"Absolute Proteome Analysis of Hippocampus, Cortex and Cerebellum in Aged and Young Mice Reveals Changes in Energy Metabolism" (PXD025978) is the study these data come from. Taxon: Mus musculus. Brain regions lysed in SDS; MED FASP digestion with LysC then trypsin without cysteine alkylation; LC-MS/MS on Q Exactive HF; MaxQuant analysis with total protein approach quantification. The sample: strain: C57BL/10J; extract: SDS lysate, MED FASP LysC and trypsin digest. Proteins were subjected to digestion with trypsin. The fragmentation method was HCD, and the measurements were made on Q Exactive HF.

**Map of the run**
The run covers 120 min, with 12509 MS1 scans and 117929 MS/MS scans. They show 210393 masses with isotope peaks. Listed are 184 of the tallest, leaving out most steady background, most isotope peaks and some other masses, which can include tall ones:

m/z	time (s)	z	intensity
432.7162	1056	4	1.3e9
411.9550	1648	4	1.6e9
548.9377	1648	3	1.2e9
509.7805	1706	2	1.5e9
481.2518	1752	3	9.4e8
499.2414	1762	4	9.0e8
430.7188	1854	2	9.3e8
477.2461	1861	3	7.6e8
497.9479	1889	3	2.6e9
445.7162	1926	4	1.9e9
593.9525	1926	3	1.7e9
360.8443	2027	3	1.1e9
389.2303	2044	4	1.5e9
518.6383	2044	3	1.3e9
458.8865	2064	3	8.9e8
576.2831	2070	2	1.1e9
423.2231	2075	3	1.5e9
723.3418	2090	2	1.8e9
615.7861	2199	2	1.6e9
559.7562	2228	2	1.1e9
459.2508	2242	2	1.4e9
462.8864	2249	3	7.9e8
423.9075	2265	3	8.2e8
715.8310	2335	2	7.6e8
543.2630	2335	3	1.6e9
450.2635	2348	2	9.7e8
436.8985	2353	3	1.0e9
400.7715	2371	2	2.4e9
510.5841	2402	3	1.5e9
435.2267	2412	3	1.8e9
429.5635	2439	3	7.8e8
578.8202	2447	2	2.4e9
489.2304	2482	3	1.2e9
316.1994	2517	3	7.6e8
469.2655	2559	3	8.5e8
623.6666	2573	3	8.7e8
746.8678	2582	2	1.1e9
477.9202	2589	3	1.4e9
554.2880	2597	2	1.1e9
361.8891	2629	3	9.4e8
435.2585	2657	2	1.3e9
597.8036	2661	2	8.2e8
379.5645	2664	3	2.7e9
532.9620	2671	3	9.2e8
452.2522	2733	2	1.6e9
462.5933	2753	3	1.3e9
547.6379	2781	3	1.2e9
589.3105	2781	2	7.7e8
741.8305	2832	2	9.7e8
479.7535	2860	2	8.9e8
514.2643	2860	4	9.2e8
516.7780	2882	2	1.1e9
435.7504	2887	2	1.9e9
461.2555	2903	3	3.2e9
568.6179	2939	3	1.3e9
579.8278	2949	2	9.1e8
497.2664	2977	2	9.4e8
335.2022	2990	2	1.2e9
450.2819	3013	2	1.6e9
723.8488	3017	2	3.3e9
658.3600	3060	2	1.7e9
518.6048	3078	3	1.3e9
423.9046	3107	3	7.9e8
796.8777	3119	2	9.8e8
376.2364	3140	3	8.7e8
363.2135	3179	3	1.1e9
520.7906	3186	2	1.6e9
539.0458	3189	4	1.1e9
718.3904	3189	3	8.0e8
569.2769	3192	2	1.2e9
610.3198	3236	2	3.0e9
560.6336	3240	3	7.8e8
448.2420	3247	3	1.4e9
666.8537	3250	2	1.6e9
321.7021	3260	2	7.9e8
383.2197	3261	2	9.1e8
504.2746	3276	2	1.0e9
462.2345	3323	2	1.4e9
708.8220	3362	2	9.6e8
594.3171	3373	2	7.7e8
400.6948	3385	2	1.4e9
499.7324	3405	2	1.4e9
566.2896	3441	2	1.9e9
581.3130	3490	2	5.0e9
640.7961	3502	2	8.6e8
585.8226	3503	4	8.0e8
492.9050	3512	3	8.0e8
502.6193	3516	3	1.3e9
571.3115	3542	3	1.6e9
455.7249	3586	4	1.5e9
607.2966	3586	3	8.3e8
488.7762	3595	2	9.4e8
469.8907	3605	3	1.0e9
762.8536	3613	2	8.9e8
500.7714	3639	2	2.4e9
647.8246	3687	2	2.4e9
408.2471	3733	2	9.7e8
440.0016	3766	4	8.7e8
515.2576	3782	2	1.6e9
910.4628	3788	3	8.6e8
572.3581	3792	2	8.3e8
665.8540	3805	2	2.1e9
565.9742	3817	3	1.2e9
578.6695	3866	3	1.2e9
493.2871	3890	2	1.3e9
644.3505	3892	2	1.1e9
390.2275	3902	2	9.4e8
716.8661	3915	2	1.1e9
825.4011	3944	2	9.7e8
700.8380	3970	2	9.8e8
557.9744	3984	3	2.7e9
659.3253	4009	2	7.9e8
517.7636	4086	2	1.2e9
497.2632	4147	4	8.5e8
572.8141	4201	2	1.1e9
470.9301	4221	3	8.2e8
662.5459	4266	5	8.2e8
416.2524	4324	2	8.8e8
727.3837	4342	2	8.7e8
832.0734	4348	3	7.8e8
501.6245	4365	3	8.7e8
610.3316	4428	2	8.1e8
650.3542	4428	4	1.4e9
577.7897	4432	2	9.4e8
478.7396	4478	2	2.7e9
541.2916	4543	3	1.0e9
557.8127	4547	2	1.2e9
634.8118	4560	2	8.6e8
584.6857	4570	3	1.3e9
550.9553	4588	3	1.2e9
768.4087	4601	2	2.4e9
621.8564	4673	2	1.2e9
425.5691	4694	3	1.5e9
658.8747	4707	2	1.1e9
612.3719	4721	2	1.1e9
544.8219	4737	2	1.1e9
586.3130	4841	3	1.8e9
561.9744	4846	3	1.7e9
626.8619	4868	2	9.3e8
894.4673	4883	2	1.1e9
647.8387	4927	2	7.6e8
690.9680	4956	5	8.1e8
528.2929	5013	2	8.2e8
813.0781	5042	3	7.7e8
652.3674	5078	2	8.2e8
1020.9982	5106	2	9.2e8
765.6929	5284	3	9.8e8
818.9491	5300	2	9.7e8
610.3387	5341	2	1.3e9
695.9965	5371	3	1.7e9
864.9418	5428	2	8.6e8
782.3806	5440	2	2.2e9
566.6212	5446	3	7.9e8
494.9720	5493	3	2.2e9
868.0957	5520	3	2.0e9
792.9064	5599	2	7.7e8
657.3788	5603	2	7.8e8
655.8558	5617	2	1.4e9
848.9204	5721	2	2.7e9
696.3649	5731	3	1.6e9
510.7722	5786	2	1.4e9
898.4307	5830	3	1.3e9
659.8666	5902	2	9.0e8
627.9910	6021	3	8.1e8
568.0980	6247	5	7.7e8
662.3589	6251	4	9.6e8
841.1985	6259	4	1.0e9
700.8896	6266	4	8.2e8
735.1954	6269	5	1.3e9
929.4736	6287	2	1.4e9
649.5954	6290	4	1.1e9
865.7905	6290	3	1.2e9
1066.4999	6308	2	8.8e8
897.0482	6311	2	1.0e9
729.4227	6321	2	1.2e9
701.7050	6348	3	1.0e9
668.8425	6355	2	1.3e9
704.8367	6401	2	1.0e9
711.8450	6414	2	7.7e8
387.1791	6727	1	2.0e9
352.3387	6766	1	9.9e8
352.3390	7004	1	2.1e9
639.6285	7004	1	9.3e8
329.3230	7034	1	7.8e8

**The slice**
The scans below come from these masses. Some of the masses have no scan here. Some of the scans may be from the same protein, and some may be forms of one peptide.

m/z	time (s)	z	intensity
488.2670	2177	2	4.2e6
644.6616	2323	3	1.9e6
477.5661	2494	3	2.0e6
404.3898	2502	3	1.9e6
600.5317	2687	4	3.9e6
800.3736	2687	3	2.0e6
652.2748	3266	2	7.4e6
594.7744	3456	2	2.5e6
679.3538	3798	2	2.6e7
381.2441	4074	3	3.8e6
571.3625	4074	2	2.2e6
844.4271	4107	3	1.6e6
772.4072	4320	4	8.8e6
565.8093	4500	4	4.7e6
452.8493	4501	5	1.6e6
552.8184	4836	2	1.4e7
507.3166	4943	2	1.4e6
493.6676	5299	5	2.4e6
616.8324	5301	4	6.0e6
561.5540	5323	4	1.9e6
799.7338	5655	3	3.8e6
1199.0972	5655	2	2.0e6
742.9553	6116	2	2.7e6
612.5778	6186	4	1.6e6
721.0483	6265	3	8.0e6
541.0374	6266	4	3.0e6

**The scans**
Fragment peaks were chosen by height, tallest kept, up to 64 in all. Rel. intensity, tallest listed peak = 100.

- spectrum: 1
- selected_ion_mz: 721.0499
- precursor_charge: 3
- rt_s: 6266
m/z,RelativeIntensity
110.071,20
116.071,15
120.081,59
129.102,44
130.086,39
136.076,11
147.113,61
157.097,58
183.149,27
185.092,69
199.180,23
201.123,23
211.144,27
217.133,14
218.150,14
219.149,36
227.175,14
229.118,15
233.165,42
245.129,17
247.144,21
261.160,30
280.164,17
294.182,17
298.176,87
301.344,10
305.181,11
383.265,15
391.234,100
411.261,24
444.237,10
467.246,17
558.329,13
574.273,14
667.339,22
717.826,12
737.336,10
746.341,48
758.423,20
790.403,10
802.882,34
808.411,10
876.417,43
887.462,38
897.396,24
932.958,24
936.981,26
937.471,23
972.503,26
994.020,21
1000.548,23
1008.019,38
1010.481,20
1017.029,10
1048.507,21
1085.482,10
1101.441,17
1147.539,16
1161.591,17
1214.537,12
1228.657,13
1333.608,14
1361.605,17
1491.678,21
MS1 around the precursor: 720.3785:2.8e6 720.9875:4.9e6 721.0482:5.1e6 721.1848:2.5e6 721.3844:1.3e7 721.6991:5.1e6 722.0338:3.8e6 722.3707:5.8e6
Best candidate: YLRIPDEIIDMVREEAAK (0.99)
Explained peaks:
y1	147.113
y2	218.150
y8^2+	467.246
y9	1048.507
y10	1161.591
y14^2+	808.411
b3^2+	217.133
b6	758.423
b7	887.462
b7^2+	444.237
b8	1000.548
b10	1228.657
b15^2+	936.981
b16^2+	972.503
b17^2+	1008.019
y1-H2O	129.102
y1-NH3	130.086
y2-NH3	201.123
imm Y	136.076

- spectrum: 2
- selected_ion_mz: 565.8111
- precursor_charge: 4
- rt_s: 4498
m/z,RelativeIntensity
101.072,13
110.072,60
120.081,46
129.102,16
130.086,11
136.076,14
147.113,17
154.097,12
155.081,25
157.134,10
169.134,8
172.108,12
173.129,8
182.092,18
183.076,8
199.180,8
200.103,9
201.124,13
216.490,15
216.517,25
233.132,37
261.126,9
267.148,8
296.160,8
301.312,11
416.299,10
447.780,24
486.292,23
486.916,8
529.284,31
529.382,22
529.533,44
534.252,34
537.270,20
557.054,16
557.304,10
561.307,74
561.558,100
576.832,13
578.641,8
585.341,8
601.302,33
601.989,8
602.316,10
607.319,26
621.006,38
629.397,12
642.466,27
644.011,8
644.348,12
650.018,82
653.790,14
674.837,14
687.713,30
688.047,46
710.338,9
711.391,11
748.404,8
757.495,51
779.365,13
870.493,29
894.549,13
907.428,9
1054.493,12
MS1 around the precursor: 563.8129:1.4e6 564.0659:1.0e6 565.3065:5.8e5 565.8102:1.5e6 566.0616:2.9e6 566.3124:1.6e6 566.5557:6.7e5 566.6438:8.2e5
Best candidate: QALSGYRLSDQFHDILIRK (0.99)
Explained peaks:
y1	147.113
y3	416.299
y4	529.382
y5	642.466
y6	757.495
y7	894.549
y7^2+	447.780
y9^2+	585.341
y15^3+	621.006
y16^3+	650.018
y17^3+	687.713
y18^3+	711.391
b2	200.103
y1-H2O	129.102
y1-NH3	130.086
y9-NH3^2+	576.832
b2-H2O	182.092
b2-NH3	183.076
b3-NH3	296.160
b10-H2O^2+	537.270
b11-H2O^2+	601.302
b12-H2O^2+	674.837
a1	101.072
a2	172.108
prec-H2O^4+	561.307
prec-NH3^4+	561.558
internal LS-CO	173.129
internal LS	201.124
imm H	110.072
imm F	120.081
imm Y	136.076
y17^3+ isotope	688.047

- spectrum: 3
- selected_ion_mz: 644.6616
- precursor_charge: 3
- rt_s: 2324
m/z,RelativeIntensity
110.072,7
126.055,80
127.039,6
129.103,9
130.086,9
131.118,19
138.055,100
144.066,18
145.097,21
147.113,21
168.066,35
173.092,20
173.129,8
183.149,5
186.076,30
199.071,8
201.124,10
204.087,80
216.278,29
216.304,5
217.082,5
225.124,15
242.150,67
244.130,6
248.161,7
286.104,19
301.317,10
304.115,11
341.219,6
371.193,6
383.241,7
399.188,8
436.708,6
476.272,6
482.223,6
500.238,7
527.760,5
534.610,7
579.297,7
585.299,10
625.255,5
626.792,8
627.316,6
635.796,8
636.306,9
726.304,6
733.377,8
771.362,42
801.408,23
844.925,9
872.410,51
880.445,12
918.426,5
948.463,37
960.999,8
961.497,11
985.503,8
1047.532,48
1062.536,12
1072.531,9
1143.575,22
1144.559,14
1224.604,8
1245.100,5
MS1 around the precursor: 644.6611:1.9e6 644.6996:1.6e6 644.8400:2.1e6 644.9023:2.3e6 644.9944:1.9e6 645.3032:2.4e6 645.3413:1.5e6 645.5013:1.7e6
Best candidate: TAASPGAERTVSEASELQK (0.60)
Explained peaks:
y1	147.113
y15^2+	801.408
y16^2+	844.925
y17^2+	880.445
b2	173.092
b3	244.130
y1-H2O	129.103
y1-NH3	130.086
a2	145.097
Likely interfering peptide: LQVSQQEDITK/2 at m/z 644.84, with b2 242.150, y2 248.161, b3 341.219, y4 476.272, y6 733.377, y8 948.463, y9 1047.532

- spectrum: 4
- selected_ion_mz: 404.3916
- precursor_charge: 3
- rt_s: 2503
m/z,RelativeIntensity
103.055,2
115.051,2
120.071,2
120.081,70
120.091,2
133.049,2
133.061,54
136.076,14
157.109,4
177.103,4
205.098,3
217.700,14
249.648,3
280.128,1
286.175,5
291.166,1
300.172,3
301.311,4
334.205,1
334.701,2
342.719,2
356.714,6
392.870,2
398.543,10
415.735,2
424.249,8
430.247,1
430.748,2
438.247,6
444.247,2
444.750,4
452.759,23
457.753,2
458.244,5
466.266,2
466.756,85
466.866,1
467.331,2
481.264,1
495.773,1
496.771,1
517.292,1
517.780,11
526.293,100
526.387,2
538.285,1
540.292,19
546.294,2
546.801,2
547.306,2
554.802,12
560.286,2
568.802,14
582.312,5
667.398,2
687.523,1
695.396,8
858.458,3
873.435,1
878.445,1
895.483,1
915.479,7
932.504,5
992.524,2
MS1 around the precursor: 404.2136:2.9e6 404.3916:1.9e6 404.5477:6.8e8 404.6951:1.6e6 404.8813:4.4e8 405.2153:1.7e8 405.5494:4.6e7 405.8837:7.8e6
Best candidate: no reliable match

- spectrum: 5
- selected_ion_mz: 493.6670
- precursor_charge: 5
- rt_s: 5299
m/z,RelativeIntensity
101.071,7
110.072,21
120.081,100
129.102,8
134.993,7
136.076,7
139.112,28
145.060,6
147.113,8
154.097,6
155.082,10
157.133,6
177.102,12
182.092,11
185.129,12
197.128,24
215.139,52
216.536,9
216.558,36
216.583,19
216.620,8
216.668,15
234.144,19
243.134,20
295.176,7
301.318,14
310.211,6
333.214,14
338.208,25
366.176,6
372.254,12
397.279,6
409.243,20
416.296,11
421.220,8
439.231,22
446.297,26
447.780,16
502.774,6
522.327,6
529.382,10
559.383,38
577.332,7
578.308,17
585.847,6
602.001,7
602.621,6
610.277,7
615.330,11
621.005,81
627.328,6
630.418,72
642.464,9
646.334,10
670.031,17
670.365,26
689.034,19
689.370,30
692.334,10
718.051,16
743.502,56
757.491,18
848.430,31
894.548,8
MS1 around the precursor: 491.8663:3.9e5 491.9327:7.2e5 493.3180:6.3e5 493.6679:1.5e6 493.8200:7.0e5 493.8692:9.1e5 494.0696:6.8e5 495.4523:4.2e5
Best candidate: QALSGFGYRLSDQFHDILIRK (0.99)
Explained peaks:
y1	147.113
y3	416.296
y4	529.382
y5	642.464
y6	757.491
y7	894.548
y7^2+	447.780
y14^3+	602.001
y15^3+	621.005
y16^3+	670.031
y17^3+	689.034
y18^3+	718.051
y1-H2O	129.102
b2-H2O	182.092
b3-H2O	295.176
b5-H2O	439.231
a1	101.071
internal HDI	366.176
imm H	110.072
imm F	120.081
imm Y	136.076
y16^3+ isotope	670.365
y17^3+ isotope	689.370
Likely interfering peptide: EIIALLVSK/2 at m/z 493.32, with y2 234.144, b2 243.134, y3 333.214, y4 446.297, y5 559.383, y6 630.418, y7 743.502

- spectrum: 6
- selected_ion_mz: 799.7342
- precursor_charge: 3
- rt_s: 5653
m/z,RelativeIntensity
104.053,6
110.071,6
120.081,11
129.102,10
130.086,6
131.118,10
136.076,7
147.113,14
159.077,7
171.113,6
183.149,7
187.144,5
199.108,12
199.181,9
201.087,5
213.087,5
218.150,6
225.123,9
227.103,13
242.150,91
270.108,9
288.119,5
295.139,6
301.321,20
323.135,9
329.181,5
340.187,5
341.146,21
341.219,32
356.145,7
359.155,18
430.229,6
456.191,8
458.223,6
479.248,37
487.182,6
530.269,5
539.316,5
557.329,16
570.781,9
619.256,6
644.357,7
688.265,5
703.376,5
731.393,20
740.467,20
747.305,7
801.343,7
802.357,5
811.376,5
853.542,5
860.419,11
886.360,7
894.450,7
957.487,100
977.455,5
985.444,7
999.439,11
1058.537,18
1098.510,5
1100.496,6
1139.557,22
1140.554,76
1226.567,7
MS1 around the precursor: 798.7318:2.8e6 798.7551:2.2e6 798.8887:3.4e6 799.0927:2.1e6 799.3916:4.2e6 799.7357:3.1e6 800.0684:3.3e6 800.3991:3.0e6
Best candidate: LQVPTPEEMSNLTPESSPELAK (0.99)
Explained peaks:
y1	147.113
y2	218.150
y5	557.329
y6	644.357
y7	731.393
y9	957.487
y9^2+	479.248
y10	1058.537
b2	242.150
b3	341.219
b5	539.316
b8	894.450
b11	1226.567
y1-H2O	129.102
y1-NH3	130.086
b2-NH3	225.123
internal PT-CO	171.113
internal PT	199.108
internal PE	227.103
internal NLT	329.181
internal PEL	340.187
internal PEE	356.145
internal PEEM	487.182
internal PEEMSN	688.265
imm M	104.053

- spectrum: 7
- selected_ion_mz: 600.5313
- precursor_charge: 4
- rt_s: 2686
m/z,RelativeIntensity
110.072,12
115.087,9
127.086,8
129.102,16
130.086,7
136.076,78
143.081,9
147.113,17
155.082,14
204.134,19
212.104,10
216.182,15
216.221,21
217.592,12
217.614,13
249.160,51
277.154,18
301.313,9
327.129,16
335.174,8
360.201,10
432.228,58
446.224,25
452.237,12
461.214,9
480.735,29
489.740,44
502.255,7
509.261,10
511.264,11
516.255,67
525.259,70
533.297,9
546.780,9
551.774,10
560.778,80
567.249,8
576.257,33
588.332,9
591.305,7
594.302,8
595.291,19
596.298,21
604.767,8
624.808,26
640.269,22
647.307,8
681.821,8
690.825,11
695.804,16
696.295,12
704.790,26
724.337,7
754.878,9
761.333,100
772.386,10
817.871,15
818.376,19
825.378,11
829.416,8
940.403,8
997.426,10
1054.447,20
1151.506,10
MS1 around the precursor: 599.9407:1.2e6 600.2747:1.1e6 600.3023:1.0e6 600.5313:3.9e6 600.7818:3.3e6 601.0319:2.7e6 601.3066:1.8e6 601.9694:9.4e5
Best candidate: RSAHGPLGDSAAAGPGGDTEYPMGK (0.99)
Explained peaks:
y1	147.113
y2	204.134
y3	335.174
y4	432.228
y5	595.291
y6	724.337
y7	825.378
y8	940.403
y9	997.426
y10	1054.447
y11	1151.506
y11^2+	576.257
y12^2+	604.767
b4	452.237
b5	509.261
b7^2+	360.201
b9^2+	446.224
b10^2+	489.740
b11^2+	525.259
b12^2+	560.778
b13^2+	596.298
b14^2+	624.808
y1-H2O	129.102
y1-NH3	130.086
y11-H2O^2+	567.249
b4-H2O^2+	217.614
b10-H2O^2+	480.735
b11-H2O^2+	516.255
b12-H2O^2+	551.774
internal AA-CO	115.087
internal GP-CO	127.086
internal AA	143.081
internal GP	155.082
internal GPG	212.104
internal PGGD	327.129
imm H	110.072
imm Y	136.076

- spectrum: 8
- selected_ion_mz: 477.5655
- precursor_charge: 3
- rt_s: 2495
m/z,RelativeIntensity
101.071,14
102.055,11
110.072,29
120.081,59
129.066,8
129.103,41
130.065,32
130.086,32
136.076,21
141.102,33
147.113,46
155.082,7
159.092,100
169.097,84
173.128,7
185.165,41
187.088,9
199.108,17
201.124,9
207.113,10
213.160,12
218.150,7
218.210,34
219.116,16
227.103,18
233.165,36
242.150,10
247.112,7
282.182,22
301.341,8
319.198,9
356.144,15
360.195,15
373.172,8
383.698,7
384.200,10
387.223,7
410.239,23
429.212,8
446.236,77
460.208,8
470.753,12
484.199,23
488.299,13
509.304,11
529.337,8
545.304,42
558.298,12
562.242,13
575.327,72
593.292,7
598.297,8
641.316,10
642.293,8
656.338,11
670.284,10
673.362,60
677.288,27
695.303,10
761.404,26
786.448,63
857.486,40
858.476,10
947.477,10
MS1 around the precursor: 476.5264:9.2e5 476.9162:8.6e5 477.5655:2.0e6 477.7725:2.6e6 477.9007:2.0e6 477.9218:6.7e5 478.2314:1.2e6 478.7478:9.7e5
Best candidate: PEEQWWSARNK (0.99)
Explained peaks:
y1	147.113
y4	488.299
y5	575.327
y6	761.404
y7	947.477
b2	227.103
b3	356.144
b4	484.199
b5	670.284
y1-H2O	129.103
y1-NH3	130.086
y5-NH3	558.298
a2	199.108
a5	642.293
imm Q	101.071
imm E	102.055
imm W	159.092

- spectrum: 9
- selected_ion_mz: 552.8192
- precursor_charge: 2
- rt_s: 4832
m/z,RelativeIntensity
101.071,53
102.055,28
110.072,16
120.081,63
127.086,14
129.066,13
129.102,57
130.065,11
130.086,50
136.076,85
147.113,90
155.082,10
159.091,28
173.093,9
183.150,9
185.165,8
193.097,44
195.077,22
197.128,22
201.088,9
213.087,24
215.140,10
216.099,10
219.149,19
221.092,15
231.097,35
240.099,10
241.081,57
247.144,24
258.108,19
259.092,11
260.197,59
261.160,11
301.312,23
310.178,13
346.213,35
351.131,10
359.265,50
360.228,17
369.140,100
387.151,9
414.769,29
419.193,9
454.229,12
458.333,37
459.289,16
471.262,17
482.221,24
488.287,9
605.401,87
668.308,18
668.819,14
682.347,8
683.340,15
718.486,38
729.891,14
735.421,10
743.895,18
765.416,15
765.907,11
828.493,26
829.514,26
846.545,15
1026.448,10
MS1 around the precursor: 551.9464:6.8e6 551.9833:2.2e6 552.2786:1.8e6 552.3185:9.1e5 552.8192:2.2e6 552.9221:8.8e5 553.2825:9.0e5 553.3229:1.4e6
Best candidate: EEQIFVVIK (0.99)
Explained peaks:
y1	147.113
y2	260.197
y3	359.265
y4	458.333
y5	605.401
y6	718.486
y7	846.545
b2	259.092
b3	387.151
y1-H2O	129.102
y1-NH3	130.086
y7-NH3	829.514
b2-H2O	241.081
b3-H2O	369.140
b4-H2O	482.221
a1	102.055
a2	231.097
internal FV-CO	219.149
internal EQ-H2O	240.099
internal FV	247.144
internal EQ	258.108
internal IF	261.160
internal FVV	346.213
internal IFV	360.228
internal QIFV	488.287
imm Q	101.071
imm F	120.081

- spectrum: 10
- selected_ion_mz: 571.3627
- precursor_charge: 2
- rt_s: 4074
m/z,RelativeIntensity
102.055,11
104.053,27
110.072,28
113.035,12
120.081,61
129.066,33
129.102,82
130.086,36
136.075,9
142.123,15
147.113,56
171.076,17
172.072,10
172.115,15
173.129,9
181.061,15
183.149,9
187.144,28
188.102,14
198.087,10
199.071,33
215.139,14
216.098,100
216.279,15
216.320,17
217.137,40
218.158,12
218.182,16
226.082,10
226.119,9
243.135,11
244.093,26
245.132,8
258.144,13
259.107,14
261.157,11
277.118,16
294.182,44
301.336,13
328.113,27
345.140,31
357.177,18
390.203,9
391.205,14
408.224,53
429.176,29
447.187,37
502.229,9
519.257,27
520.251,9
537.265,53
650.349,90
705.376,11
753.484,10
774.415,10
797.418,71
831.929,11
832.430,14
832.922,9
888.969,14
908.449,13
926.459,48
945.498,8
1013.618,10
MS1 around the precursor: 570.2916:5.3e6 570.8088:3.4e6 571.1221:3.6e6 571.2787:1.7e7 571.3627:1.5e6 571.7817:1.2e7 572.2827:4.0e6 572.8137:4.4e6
Best candidate: KGELLVIIEK (0.50); KLVILEGELK (0.05)
Explained peaks, assuming the first:
y1	147.113
y9	1013.618
b7	753.484
y1-H2O	129.102
y1-NH3	130.086
y2-H2O	258.144
imm E	102.055

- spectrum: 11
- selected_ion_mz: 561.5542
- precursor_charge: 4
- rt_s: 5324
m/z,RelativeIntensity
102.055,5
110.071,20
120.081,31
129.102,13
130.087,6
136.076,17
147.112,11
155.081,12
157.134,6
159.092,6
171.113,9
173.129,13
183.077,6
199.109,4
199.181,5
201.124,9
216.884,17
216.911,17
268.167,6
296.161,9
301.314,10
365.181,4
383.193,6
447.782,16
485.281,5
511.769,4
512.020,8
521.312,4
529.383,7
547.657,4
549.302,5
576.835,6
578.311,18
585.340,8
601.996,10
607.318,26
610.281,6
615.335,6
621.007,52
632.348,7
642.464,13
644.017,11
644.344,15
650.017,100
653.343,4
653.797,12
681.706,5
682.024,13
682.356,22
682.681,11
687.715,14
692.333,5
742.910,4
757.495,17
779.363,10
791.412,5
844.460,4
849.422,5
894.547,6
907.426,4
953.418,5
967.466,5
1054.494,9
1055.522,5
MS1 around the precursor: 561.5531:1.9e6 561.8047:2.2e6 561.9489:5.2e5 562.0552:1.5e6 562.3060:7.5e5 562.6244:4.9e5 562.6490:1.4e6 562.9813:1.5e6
Relative to scan 2, this peptide measures about 17.03 Da lighter. Shared peaks include that scan's y5, y6, y7, y7^2+, y9^2+, y15^3+, y16^3+ and y17^3+. Shifted by that mass: scan 2's b2 to 183.077.
Best candidate: (-17.03)-QALSGYRLSDQFHDILIRK (0.99)
Explained peaks:
y1	147.112
y4	529.383
y5	642.464
y6	757.495
y7	894.547
y7^2+	447.782
y8^2+	521.312
y9^2+	585.340
y12^2+	742.910
y13^3+	547.657
y14^3+	601.996
y15^3+	621.007
y16^3+	650.017
y17^3+	687.715
b2	183.077
b3	296.161
b4	383.193
y1-H2O	129.102
y1-NH3	130.087
y9-NH3^2+	576.835
b4-H2O	365.181
a2	155.081
a3	268.167
internal LS-CO	173.129
internal LS	201.124
imm H	110.071
imm F	120.081
imm Y	136.076

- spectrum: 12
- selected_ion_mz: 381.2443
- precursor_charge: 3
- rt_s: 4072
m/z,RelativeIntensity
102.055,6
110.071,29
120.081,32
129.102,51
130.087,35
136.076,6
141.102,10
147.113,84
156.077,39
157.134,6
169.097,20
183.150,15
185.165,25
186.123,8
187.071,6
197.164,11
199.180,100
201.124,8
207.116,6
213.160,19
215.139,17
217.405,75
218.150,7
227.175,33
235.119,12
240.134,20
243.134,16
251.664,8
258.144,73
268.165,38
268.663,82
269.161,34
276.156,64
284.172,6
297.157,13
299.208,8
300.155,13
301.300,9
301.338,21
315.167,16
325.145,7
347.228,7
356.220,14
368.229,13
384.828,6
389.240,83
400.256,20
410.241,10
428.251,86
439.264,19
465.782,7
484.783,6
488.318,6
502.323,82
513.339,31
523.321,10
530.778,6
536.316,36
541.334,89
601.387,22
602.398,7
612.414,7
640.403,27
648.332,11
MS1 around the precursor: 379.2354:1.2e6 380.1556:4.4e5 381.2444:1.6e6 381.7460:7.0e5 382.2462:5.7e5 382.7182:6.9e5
Best candidate: KGELLVIIEK (0.99)
Explained peaks:
y1	147.113
y2	276.156
y3	389.240
y4	502.323
y4^2+	251.664
y5	601.387
b2	186.123
b3	315.167
b4	428.251
b5	541.334
b6	640.403
y1-H2O	129.102
y1-NH3	130.087
y2-H2O	258.144
b2-NH3	169.097
b3-H2O	297.157
b4-H2O	410.241
b5-H2O	523.321
a4	400.256
a5	513.339
internal LV-CO	185.165
internal GE	187.071
internal LL-CO	199.180
internal LV	213.160
internal EL-CO	215.139
internal LL	227.175
internal EL	243.134
internal GEL	300.155
internal ELL	356.220
imm E	102.055

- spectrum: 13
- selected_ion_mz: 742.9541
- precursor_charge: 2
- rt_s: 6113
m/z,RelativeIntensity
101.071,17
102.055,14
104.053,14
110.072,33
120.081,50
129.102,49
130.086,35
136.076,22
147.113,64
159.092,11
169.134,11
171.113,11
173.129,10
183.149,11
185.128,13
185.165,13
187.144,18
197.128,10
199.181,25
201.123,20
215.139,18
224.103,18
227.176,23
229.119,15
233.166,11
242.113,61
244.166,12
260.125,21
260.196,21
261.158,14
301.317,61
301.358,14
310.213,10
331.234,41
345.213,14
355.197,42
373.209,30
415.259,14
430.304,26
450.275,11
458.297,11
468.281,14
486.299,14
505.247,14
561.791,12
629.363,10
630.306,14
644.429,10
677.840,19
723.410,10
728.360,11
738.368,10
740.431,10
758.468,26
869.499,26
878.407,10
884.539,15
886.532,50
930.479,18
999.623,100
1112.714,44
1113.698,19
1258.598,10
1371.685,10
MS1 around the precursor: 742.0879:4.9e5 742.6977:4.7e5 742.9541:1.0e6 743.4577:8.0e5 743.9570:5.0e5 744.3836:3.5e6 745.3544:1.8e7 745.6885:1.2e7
Best candidate: ASTLLLQNTLVALK (0.99)
Explained peaks:
y1	147.113
y2	260.196
y3	331.234
y4	430.304
y6	644.429
y7	758.468
y8	886.532
y9	999.623
y10	1112.714
b3	260.125
b4	373.209
b5	486.299
y1-H2O	129.102
y1-NH3	130.086
y8-NH3	869.499
b3-H2O	242.113
b4-H2O	355.197
b5-H2O	468.281
a4	345.213
a5	458.297
internal VA	171.113
internal AL	185.128
internal TL-CO	187.144
internal TL-H2O	197.128
internal LL-CO	199.181
internal TL	215.139
internal LL	227.176
imm Q	101.071

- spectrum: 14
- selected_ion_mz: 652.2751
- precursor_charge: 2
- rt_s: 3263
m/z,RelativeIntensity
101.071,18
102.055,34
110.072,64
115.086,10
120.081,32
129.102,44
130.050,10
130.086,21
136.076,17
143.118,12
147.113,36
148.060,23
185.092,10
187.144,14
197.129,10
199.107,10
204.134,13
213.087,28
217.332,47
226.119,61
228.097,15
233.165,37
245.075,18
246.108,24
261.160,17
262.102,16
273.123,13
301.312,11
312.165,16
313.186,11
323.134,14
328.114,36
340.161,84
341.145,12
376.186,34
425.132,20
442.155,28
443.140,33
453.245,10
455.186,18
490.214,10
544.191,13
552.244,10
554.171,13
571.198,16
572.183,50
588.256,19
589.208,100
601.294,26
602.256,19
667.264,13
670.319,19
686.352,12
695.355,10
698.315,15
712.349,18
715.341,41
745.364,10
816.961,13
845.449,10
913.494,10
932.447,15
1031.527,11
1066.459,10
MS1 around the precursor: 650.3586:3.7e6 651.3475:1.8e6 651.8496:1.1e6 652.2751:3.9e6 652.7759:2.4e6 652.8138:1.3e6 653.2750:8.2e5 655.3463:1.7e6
Best candidate: IFDPQNPDDNE (0.99)
Explained peaks:
y1	148.060
y2	262.102
y5	589.208
b2	261.160
b3	376.186
b5	601.294
b6	715.341
y1-H2O	130.050
y2-NH3	245.075
y5-H2O	571.198
y5-NH3	572.183
b6-NH3	698.315
a2	233.165
internal PDD	328.114
internal PQN	340.161
internal DPQ	341.145
internal NPDD	442.155
internal DPQN	455.186
internal PQNPD	552.244
internal PQNPDD	667.264
imm Q	101.071
imm E	102.055
imm F	120.081

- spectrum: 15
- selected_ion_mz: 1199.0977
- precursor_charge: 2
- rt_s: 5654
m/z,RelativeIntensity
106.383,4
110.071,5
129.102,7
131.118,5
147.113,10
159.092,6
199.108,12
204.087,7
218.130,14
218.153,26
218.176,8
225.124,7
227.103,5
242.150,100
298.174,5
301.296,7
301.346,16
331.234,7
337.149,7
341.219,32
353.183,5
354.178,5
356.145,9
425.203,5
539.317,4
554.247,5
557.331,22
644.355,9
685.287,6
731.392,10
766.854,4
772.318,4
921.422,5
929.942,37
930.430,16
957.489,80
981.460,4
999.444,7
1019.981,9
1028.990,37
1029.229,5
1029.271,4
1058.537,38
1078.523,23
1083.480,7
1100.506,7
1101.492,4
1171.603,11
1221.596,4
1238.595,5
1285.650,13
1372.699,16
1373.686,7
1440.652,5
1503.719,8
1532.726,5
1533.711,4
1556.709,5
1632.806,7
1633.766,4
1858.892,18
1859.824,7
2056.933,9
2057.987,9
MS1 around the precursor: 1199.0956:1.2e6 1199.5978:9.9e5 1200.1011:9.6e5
The same neutral mass as scan 6, at another charge and at about the same time. Recurring here: scan 6's b5, y1, y2, y5, y6, y7, y9 and y10.
Best candidate: LQVPTPEEMSNLTPESSPELAK (0.99)
Explained peaks:
y1	147.113
y2	218.153
y3	331.234
y5	557.331
y6	644.355
y7	731.392
y9	957.489
y10	1058.537
y12	1285.650
y13	1372.699
y14	1503.719
y17	1858.892
y17^2+	929.942
y19^2+	1028.990
y20^2+	1078.523
b2	242.150
b3	341.219
b5	539.317
y1-H2O	129.102
y17-NH3^2+	921.422
y19-H2O^2+	1019.981
b2-NH3	225.124
internal PT	199.108
internal PE	227.103
internal VPT	298.174
internal PEE	356.145
internal PTPE	425.203
internal PTPEE	554.247
internal PTPEEM	685.287

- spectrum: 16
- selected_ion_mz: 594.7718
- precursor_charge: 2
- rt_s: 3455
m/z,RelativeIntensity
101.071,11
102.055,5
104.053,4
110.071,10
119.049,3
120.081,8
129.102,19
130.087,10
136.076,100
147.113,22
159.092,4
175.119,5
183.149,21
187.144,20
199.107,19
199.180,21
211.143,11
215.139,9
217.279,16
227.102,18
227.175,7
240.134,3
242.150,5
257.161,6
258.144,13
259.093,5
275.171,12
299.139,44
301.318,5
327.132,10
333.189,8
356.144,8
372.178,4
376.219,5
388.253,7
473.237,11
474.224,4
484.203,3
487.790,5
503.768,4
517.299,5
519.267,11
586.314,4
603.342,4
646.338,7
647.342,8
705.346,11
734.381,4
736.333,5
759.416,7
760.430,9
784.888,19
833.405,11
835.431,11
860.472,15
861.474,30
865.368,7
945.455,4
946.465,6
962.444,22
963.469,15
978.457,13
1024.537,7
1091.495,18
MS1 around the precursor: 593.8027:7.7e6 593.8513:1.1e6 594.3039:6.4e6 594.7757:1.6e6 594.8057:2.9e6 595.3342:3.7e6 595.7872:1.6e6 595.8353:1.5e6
Relative to scan 8, this peptide measures about 242.15 Da lighter. Shared peaks include scan 8's b2, b3 and b4. Shifted by that mass: that scan's y5 to 333.189 (y3 here), y6 to 519.267 (y4 here), y7 to 705.346 (y5 here).
Best candidate: PEEQWWSAR (0.90)
Explained peaks:
y1	175.119
y3	333.189
y4	519.267
y5	705.346
y6	833.405
y7	962.444
y8	1091.495
b2	227.102
b3	356.144
b4	484.203
a2	199.107
imm Q	101.071
imm E	102.055
imm W	159.092

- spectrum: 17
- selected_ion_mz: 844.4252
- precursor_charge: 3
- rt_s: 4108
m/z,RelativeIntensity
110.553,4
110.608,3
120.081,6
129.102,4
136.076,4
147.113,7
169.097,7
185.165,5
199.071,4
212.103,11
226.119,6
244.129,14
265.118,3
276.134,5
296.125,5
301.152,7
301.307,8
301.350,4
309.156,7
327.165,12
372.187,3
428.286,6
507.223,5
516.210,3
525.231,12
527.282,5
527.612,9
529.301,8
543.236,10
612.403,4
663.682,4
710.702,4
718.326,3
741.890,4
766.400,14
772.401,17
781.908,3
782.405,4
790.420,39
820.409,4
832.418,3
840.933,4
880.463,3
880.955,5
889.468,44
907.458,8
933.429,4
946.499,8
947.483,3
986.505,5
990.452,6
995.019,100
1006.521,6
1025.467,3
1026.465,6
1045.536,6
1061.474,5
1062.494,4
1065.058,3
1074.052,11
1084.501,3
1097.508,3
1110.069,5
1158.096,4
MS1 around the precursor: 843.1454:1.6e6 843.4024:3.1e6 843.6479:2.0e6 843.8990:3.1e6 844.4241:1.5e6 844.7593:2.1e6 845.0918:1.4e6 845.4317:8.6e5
Best candidate: ESPAGTPNPTPPSSPSVGGVPWRTR (0.90)
Explained peaks:
y14^2+	741.890
y15^2+	790.420
y16^2+	840.933
y17^2+	889.468
y18^2+	946.499
y19^2+	995.019
y20^2+	1045.536
y21^2+	1074.052
y23^2+	1158.096
y23^3+	772.401
b6	543.236
y15-NH3^2+	781.908
y16-NH3^2+	832.418
y17-H2O^2+	880.463
y17-NH3^2+	880.955
y19-NH3^2+	986.505
y21-H2O^2+	1065.058
b2-H2O	199.071
b3-H2O	296.125
b6-H2O	525.231
internal PA	169.097
internal PN	212.103
internal PAG	226.119
internal SVG	244.129
internal SVGG	301.152
internal PNP	309.156
internal PAGT	327.165
y15-NH3^2+ isotope	782.405

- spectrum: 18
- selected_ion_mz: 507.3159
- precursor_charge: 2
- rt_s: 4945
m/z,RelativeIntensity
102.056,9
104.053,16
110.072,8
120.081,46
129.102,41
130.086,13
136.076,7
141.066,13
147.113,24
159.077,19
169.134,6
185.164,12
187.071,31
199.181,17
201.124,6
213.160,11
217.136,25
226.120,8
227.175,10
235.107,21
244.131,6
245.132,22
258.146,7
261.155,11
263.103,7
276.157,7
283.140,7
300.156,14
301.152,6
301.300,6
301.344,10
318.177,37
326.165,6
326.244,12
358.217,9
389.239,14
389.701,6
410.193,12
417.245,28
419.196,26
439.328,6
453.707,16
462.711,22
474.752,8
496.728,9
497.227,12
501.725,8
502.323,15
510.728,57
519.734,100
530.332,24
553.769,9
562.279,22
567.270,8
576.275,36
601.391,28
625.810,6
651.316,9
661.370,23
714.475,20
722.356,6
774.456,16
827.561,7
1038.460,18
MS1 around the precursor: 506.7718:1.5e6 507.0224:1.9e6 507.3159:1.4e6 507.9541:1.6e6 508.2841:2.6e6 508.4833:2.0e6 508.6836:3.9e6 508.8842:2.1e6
Relative to scan 12, this peptide measures about 128.09 Da lighter. Shared peaks include that scan's y1, y2, y3, y4 and y5. Moved by the same mass: that scan's b3 to 187.071 (b2 here), b4 to 300.156 (b3 here).
Best candidate: GELLVIIEK (0.99)
Explained peaks:
y1	147.113
y2	276.157
y3	389.239
y4	502.323
y5	601.391
y6	714.475
y7	827.561
b2	187.071
b3	300.156
y1-H2O	129.102
y1-NH3	130.086
y2-H2O	258.146
a2	159.077
imm E	102.056

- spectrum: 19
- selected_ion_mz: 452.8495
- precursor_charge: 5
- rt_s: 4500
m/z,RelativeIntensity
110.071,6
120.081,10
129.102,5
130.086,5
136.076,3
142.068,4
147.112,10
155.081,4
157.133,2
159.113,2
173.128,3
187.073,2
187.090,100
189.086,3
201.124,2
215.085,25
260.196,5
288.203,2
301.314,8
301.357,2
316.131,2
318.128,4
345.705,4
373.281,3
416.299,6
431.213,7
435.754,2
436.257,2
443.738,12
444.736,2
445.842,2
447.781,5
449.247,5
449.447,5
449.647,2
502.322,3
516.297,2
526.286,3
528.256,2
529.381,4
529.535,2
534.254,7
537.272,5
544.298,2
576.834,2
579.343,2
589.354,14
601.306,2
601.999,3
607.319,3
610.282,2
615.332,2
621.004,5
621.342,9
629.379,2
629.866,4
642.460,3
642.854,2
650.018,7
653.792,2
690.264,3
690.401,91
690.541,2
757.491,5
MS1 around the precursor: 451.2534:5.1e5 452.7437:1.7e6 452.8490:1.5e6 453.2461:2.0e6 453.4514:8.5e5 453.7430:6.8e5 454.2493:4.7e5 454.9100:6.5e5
The same neutral mass as scan 2, at another charge and at about the same time. Recurring here: scan 2's y1, y3, y4, y5, y6, y7^2+, y15^3+ and y16^3+.
Best candidate: QALSGYRLSDQFHDILIRK (0.99)
Explained peaks:
y1	147.112
y3	416.299
y4	529.381
y5	642.460
y6	757.491
y7^2+	447.781
y10^2+	642.854
y14^3+	601.999
y15^3+	621.004
y16^3+	650.018
y1-H2O	129.102
y1-NH3	130.086
y9-NH3^2+	576.834
b10-H2O^2+	537.272
b11-H2O^2+	601.306
prec-H2O^5+	449.247
prec-NH3^5+	449.447
imm H	110.071
imm F	120.081
imm Y	136.076
prec-NH3^5+ isotope	449.647
y15^3+ isotope	621.342

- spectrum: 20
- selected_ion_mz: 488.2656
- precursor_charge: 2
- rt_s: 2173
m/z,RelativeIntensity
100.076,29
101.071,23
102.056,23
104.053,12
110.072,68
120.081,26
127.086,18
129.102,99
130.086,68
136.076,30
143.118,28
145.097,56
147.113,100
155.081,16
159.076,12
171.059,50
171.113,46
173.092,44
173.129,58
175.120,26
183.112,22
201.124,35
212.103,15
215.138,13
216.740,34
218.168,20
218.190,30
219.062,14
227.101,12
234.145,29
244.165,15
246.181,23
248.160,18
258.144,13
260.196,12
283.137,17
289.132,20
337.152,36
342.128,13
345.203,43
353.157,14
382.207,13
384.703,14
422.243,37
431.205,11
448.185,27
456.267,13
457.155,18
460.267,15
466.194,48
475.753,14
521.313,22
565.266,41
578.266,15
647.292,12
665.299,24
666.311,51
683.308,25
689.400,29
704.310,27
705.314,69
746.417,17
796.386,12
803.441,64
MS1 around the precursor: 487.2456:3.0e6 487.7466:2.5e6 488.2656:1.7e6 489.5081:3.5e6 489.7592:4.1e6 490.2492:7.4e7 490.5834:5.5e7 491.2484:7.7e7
Best candidate: ATGGPAVFQK (0.99)
Explained peaks:
y1	147.113
y3	422.243
y4	521.313
y6	689.400
y6^2+	345.203
y7	746.417
y8	803.441
b2	173.092
y1-H2O	129.102
y1-NH3	130.086
y2-NH3	258.144
b2-H2O	155.081
b3-H2O	212.103
a2	145.097
imm Q	101.071
imm F	120.081

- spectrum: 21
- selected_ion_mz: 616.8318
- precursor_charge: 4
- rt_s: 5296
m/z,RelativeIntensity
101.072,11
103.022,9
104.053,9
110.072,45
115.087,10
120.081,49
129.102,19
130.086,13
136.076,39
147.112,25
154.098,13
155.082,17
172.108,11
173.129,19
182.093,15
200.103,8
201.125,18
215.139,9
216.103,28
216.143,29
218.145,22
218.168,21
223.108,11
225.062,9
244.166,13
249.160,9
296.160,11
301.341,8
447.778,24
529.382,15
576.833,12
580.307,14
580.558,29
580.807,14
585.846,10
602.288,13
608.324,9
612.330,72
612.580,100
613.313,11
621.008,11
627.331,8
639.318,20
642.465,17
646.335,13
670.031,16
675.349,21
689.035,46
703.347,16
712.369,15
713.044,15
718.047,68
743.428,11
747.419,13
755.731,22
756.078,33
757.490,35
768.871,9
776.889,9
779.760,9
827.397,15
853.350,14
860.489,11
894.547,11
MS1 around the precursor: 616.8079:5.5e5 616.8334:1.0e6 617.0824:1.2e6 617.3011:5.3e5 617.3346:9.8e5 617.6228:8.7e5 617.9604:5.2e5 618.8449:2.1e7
Same neutral mass as scan 5, at another charge and at about the same time. Shared peaks include that scan's y5, y6, y7, y7^2+, y15^3+, y16^3+, y17^3+ and y18^3+.
Best candidate: QALSGFGYRLSDQFHDILIRK (0.99)
Explained peaks:
y1	147.112
y4	529.382
y5	642.465
y6	757.490
y7	894.547
y7^2+	447.778
y15^3+	621.008
y16^3+	670.031
y17^3+	689.035
y18^3+	718.047
b2	200.103
y1-H2O	129.102
y1-NH3	130.086
y9-NH3^2+	576.833
b2-H2O	182.093
b3-NH3	296.160
b12-H2O^2+	639.318
b13-H2O^2+	703.347
a1	101.072
a2	172.108
prec-H2O^4+	612.330
prec-NH3^4+	612.580
internal LS-CO	173.129
internal LS	201.125
imm H	110.072
imm F	120.081
imm Y	136.076

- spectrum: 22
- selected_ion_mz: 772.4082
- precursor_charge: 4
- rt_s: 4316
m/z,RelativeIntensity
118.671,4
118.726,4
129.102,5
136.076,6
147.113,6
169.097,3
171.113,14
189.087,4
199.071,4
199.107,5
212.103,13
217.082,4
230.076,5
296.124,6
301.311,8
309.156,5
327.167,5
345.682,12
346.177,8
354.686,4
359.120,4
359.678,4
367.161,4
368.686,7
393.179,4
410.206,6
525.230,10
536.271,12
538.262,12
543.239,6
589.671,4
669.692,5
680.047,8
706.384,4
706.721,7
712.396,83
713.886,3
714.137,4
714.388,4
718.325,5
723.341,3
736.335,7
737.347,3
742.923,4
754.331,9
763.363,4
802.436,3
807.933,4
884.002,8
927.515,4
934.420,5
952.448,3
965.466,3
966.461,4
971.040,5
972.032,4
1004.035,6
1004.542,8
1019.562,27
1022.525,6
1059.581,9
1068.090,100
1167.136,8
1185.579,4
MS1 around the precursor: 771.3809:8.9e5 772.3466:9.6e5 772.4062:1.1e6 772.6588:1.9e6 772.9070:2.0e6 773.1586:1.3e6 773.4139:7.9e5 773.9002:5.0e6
Compared with scan 17, the neutral mass is about 555.35 Da heavier. Shared peaks include scan 17's b6. Shifted by that mass, divided by the ion's charge: that scan's y14^2+ to 1019.562 (y19^2+ here), y15^2+ to 1068.090 (y20^2+ here), y17^2+ to 1167.136 (y22^2+ here).
Best candidate: ESPAGTPNPTPPSSPSVGGVPWRTRLNSIK (0.90)
Explained peaks:
y1	147.113
y16^2+	884.002
y16^3+	589.671
y17^2+	927.515
y18^2+	971.040
y19^2+	1019.562
y19^3+	680.047
y20^2+	1068.090
y20^3+	712.396
y22^2+	1167.136
b2	217.082
b6	543.239
b8	754.331
y1-H2O	129.102
y20-NH3^2+	1059.581
b2-H2O	199.071
b3-H2O	296.124
b4-H2O	367.161
b6-H2O	525.230
b10-H2O	934.420
a2	189.087
internal PA	169.097
internal TP-CO	171.113
internal TP	199.107
internal PN	212.103
internal PNP	309.156
internal PAGT	327.167
internal TPNP	410.206
internal PAGTPN	538.262

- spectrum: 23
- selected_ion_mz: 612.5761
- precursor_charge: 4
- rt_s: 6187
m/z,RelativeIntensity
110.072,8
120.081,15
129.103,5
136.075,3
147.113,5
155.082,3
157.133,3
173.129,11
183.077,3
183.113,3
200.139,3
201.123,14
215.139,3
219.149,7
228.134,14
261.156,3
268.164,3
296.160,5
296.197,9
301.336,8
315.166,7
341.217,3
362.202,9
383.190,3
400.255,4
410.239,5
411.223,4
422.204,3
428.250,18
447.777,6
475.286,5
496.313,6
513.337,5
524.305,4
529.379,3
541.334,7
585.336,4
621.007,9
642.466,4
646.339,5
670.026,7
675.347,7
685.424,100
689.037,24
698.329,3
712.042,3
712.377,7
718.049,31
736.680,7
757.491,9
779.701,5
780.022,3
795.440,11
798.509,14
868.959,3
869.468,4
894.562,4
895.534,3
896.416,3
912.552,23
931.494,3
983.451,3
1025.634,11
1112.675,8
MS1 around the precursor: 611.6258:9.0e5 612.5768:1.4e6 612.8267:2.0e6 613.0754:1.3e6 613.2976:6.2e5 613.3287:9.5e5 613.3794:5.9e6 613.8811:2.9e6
Relative to scan 21, the neutral mass is about 17.02 Da lighter. The peaks in common include that scan's y5, y6, y7, y7^2+, y15^3+, y16^3+, y17^3+ and y18^3+. Moved by the same mass: scan 21's b2 to 183.077.
Best candidate: (-17.03)-QALSGFGYRLSDQFHDILIRK (0.99)
Explained peaks:
y1	147.113
y4	529.379
y5	642.466
y6	757.491
y7	894.562
y7^2+	447.777
y9^2+	585.336
y15^3+	621.007
y16^3+	670.026
y17^3+	689.037
y18^3+	718.049
b2	183.077
b3	296.160
b4	383.190
y1-H2O	129.103
y3-NH3^2+	200.139
b5-H2O	422.204
a2	155.082
a3	268.164
imm H	110.072
imm F	120.081
imm Y	136.075
Likely interfering peptide: LSLNIPIITGGK/2 at m/z 613.38, with b2 201.123, y3 261.156, y4 362.202, b4 428.250, y5 475.286, b5 541.334, y7 685.424, y8 798.509, y9 912.552, y10 1025.634

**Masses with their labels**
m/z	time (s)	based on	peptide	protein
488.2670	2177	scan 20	ATGGPAVFQK	Brsk2
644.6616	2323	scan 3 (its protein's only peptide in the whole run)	TAASPGAERTVSEASELQK (uncertain)	Gpatch8, if the peptide is right (rests on one peptide)
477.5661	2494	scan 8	PEEQWWSARNK	Crkl
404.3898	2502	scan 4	unknown	-
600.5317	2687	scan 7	RSAHGPLGDSAAAGPGGDTEYPMGK	Brsk2
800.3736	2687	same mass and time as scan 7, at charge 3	RSAHGPLGDSAAAGPGGDTEYPMGK	Brsk2
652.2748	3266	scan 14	IFDPQNPDDNE	Crkl
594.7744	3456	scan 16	PEEQWWSAR	Crkl
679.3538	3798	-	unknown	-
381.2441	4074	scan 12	KGELLVIIEK	Crkl
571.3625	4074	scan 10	KGELLVIIEK (only a guess)	Crkl, if the peptide is right
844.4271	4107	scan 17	ESPAGTPNPTPPSSPSVGGVPWRTR	Brsk2
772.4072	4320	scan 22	ESPAGTPNPTPPSSPSVGGVPWRTRLNSIK	Brsk2
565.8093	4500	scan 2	QALSGYRLSDQFHDILIRK	a variant or close relative of Pdcd6
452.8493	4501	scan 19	QALSGYRLSDQFHDILIRK	a variant or close relative of Pdcd6
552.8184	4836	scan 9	EEQIFVVIK	Brsk2
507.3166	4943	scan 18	GELLVIIEK	Crkl
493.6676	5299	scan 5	QALSGFGYRLSDQFHDILIRK	Pdcd6
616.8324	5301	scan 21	QALSGFGYRLSDQFHDILIRK	Pdcd6
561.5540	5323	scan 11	(-17.03)-QALSGYRLSDQFHDILIRK	a variant or close relative of Pdcd6
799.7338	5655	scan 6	LQVPTPEEMSNLTPESSPELAK	Brsk2
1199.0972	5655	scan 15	LQVPTPEEMSNLTPESSPELAK	Brsk2
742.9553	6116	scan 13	ASTLLLQNTLVALK	Snx32
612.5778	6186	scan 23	(-17.03)-QALSGFGYRLSDQFHDILIRK	Pdcd6
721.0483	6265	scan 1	YLRIPDEIIDMVREEAAK	Lsm4
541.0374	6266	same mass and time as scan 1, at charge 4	YLRIPDEIIDMVREEAAK	Lsm4

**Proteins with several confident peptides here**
- Scans 2, 5, 11, 19, 21 and 23: 2 peptides of Programmed cell death protein 6 (Pdcd6, P12815) or of its close relatives.
- Scans 6, 7, 9, 15, 17, 20 and 22: 6 peptides of Serine/threonine-protein kinase BRSK2 (Brsk2, Q69Z98). These scans cover residues 455-484, 498-519, 532-540, 577-586 and 696-720 of its 735 residues.
- Scans 8, 12, 14, 16 and 18: 5 peptides of Crk-like protein (Crkl, P47941). These scans cover residues 146-166 and 293-303 of its 303 residues. Scan 10 may belong here too.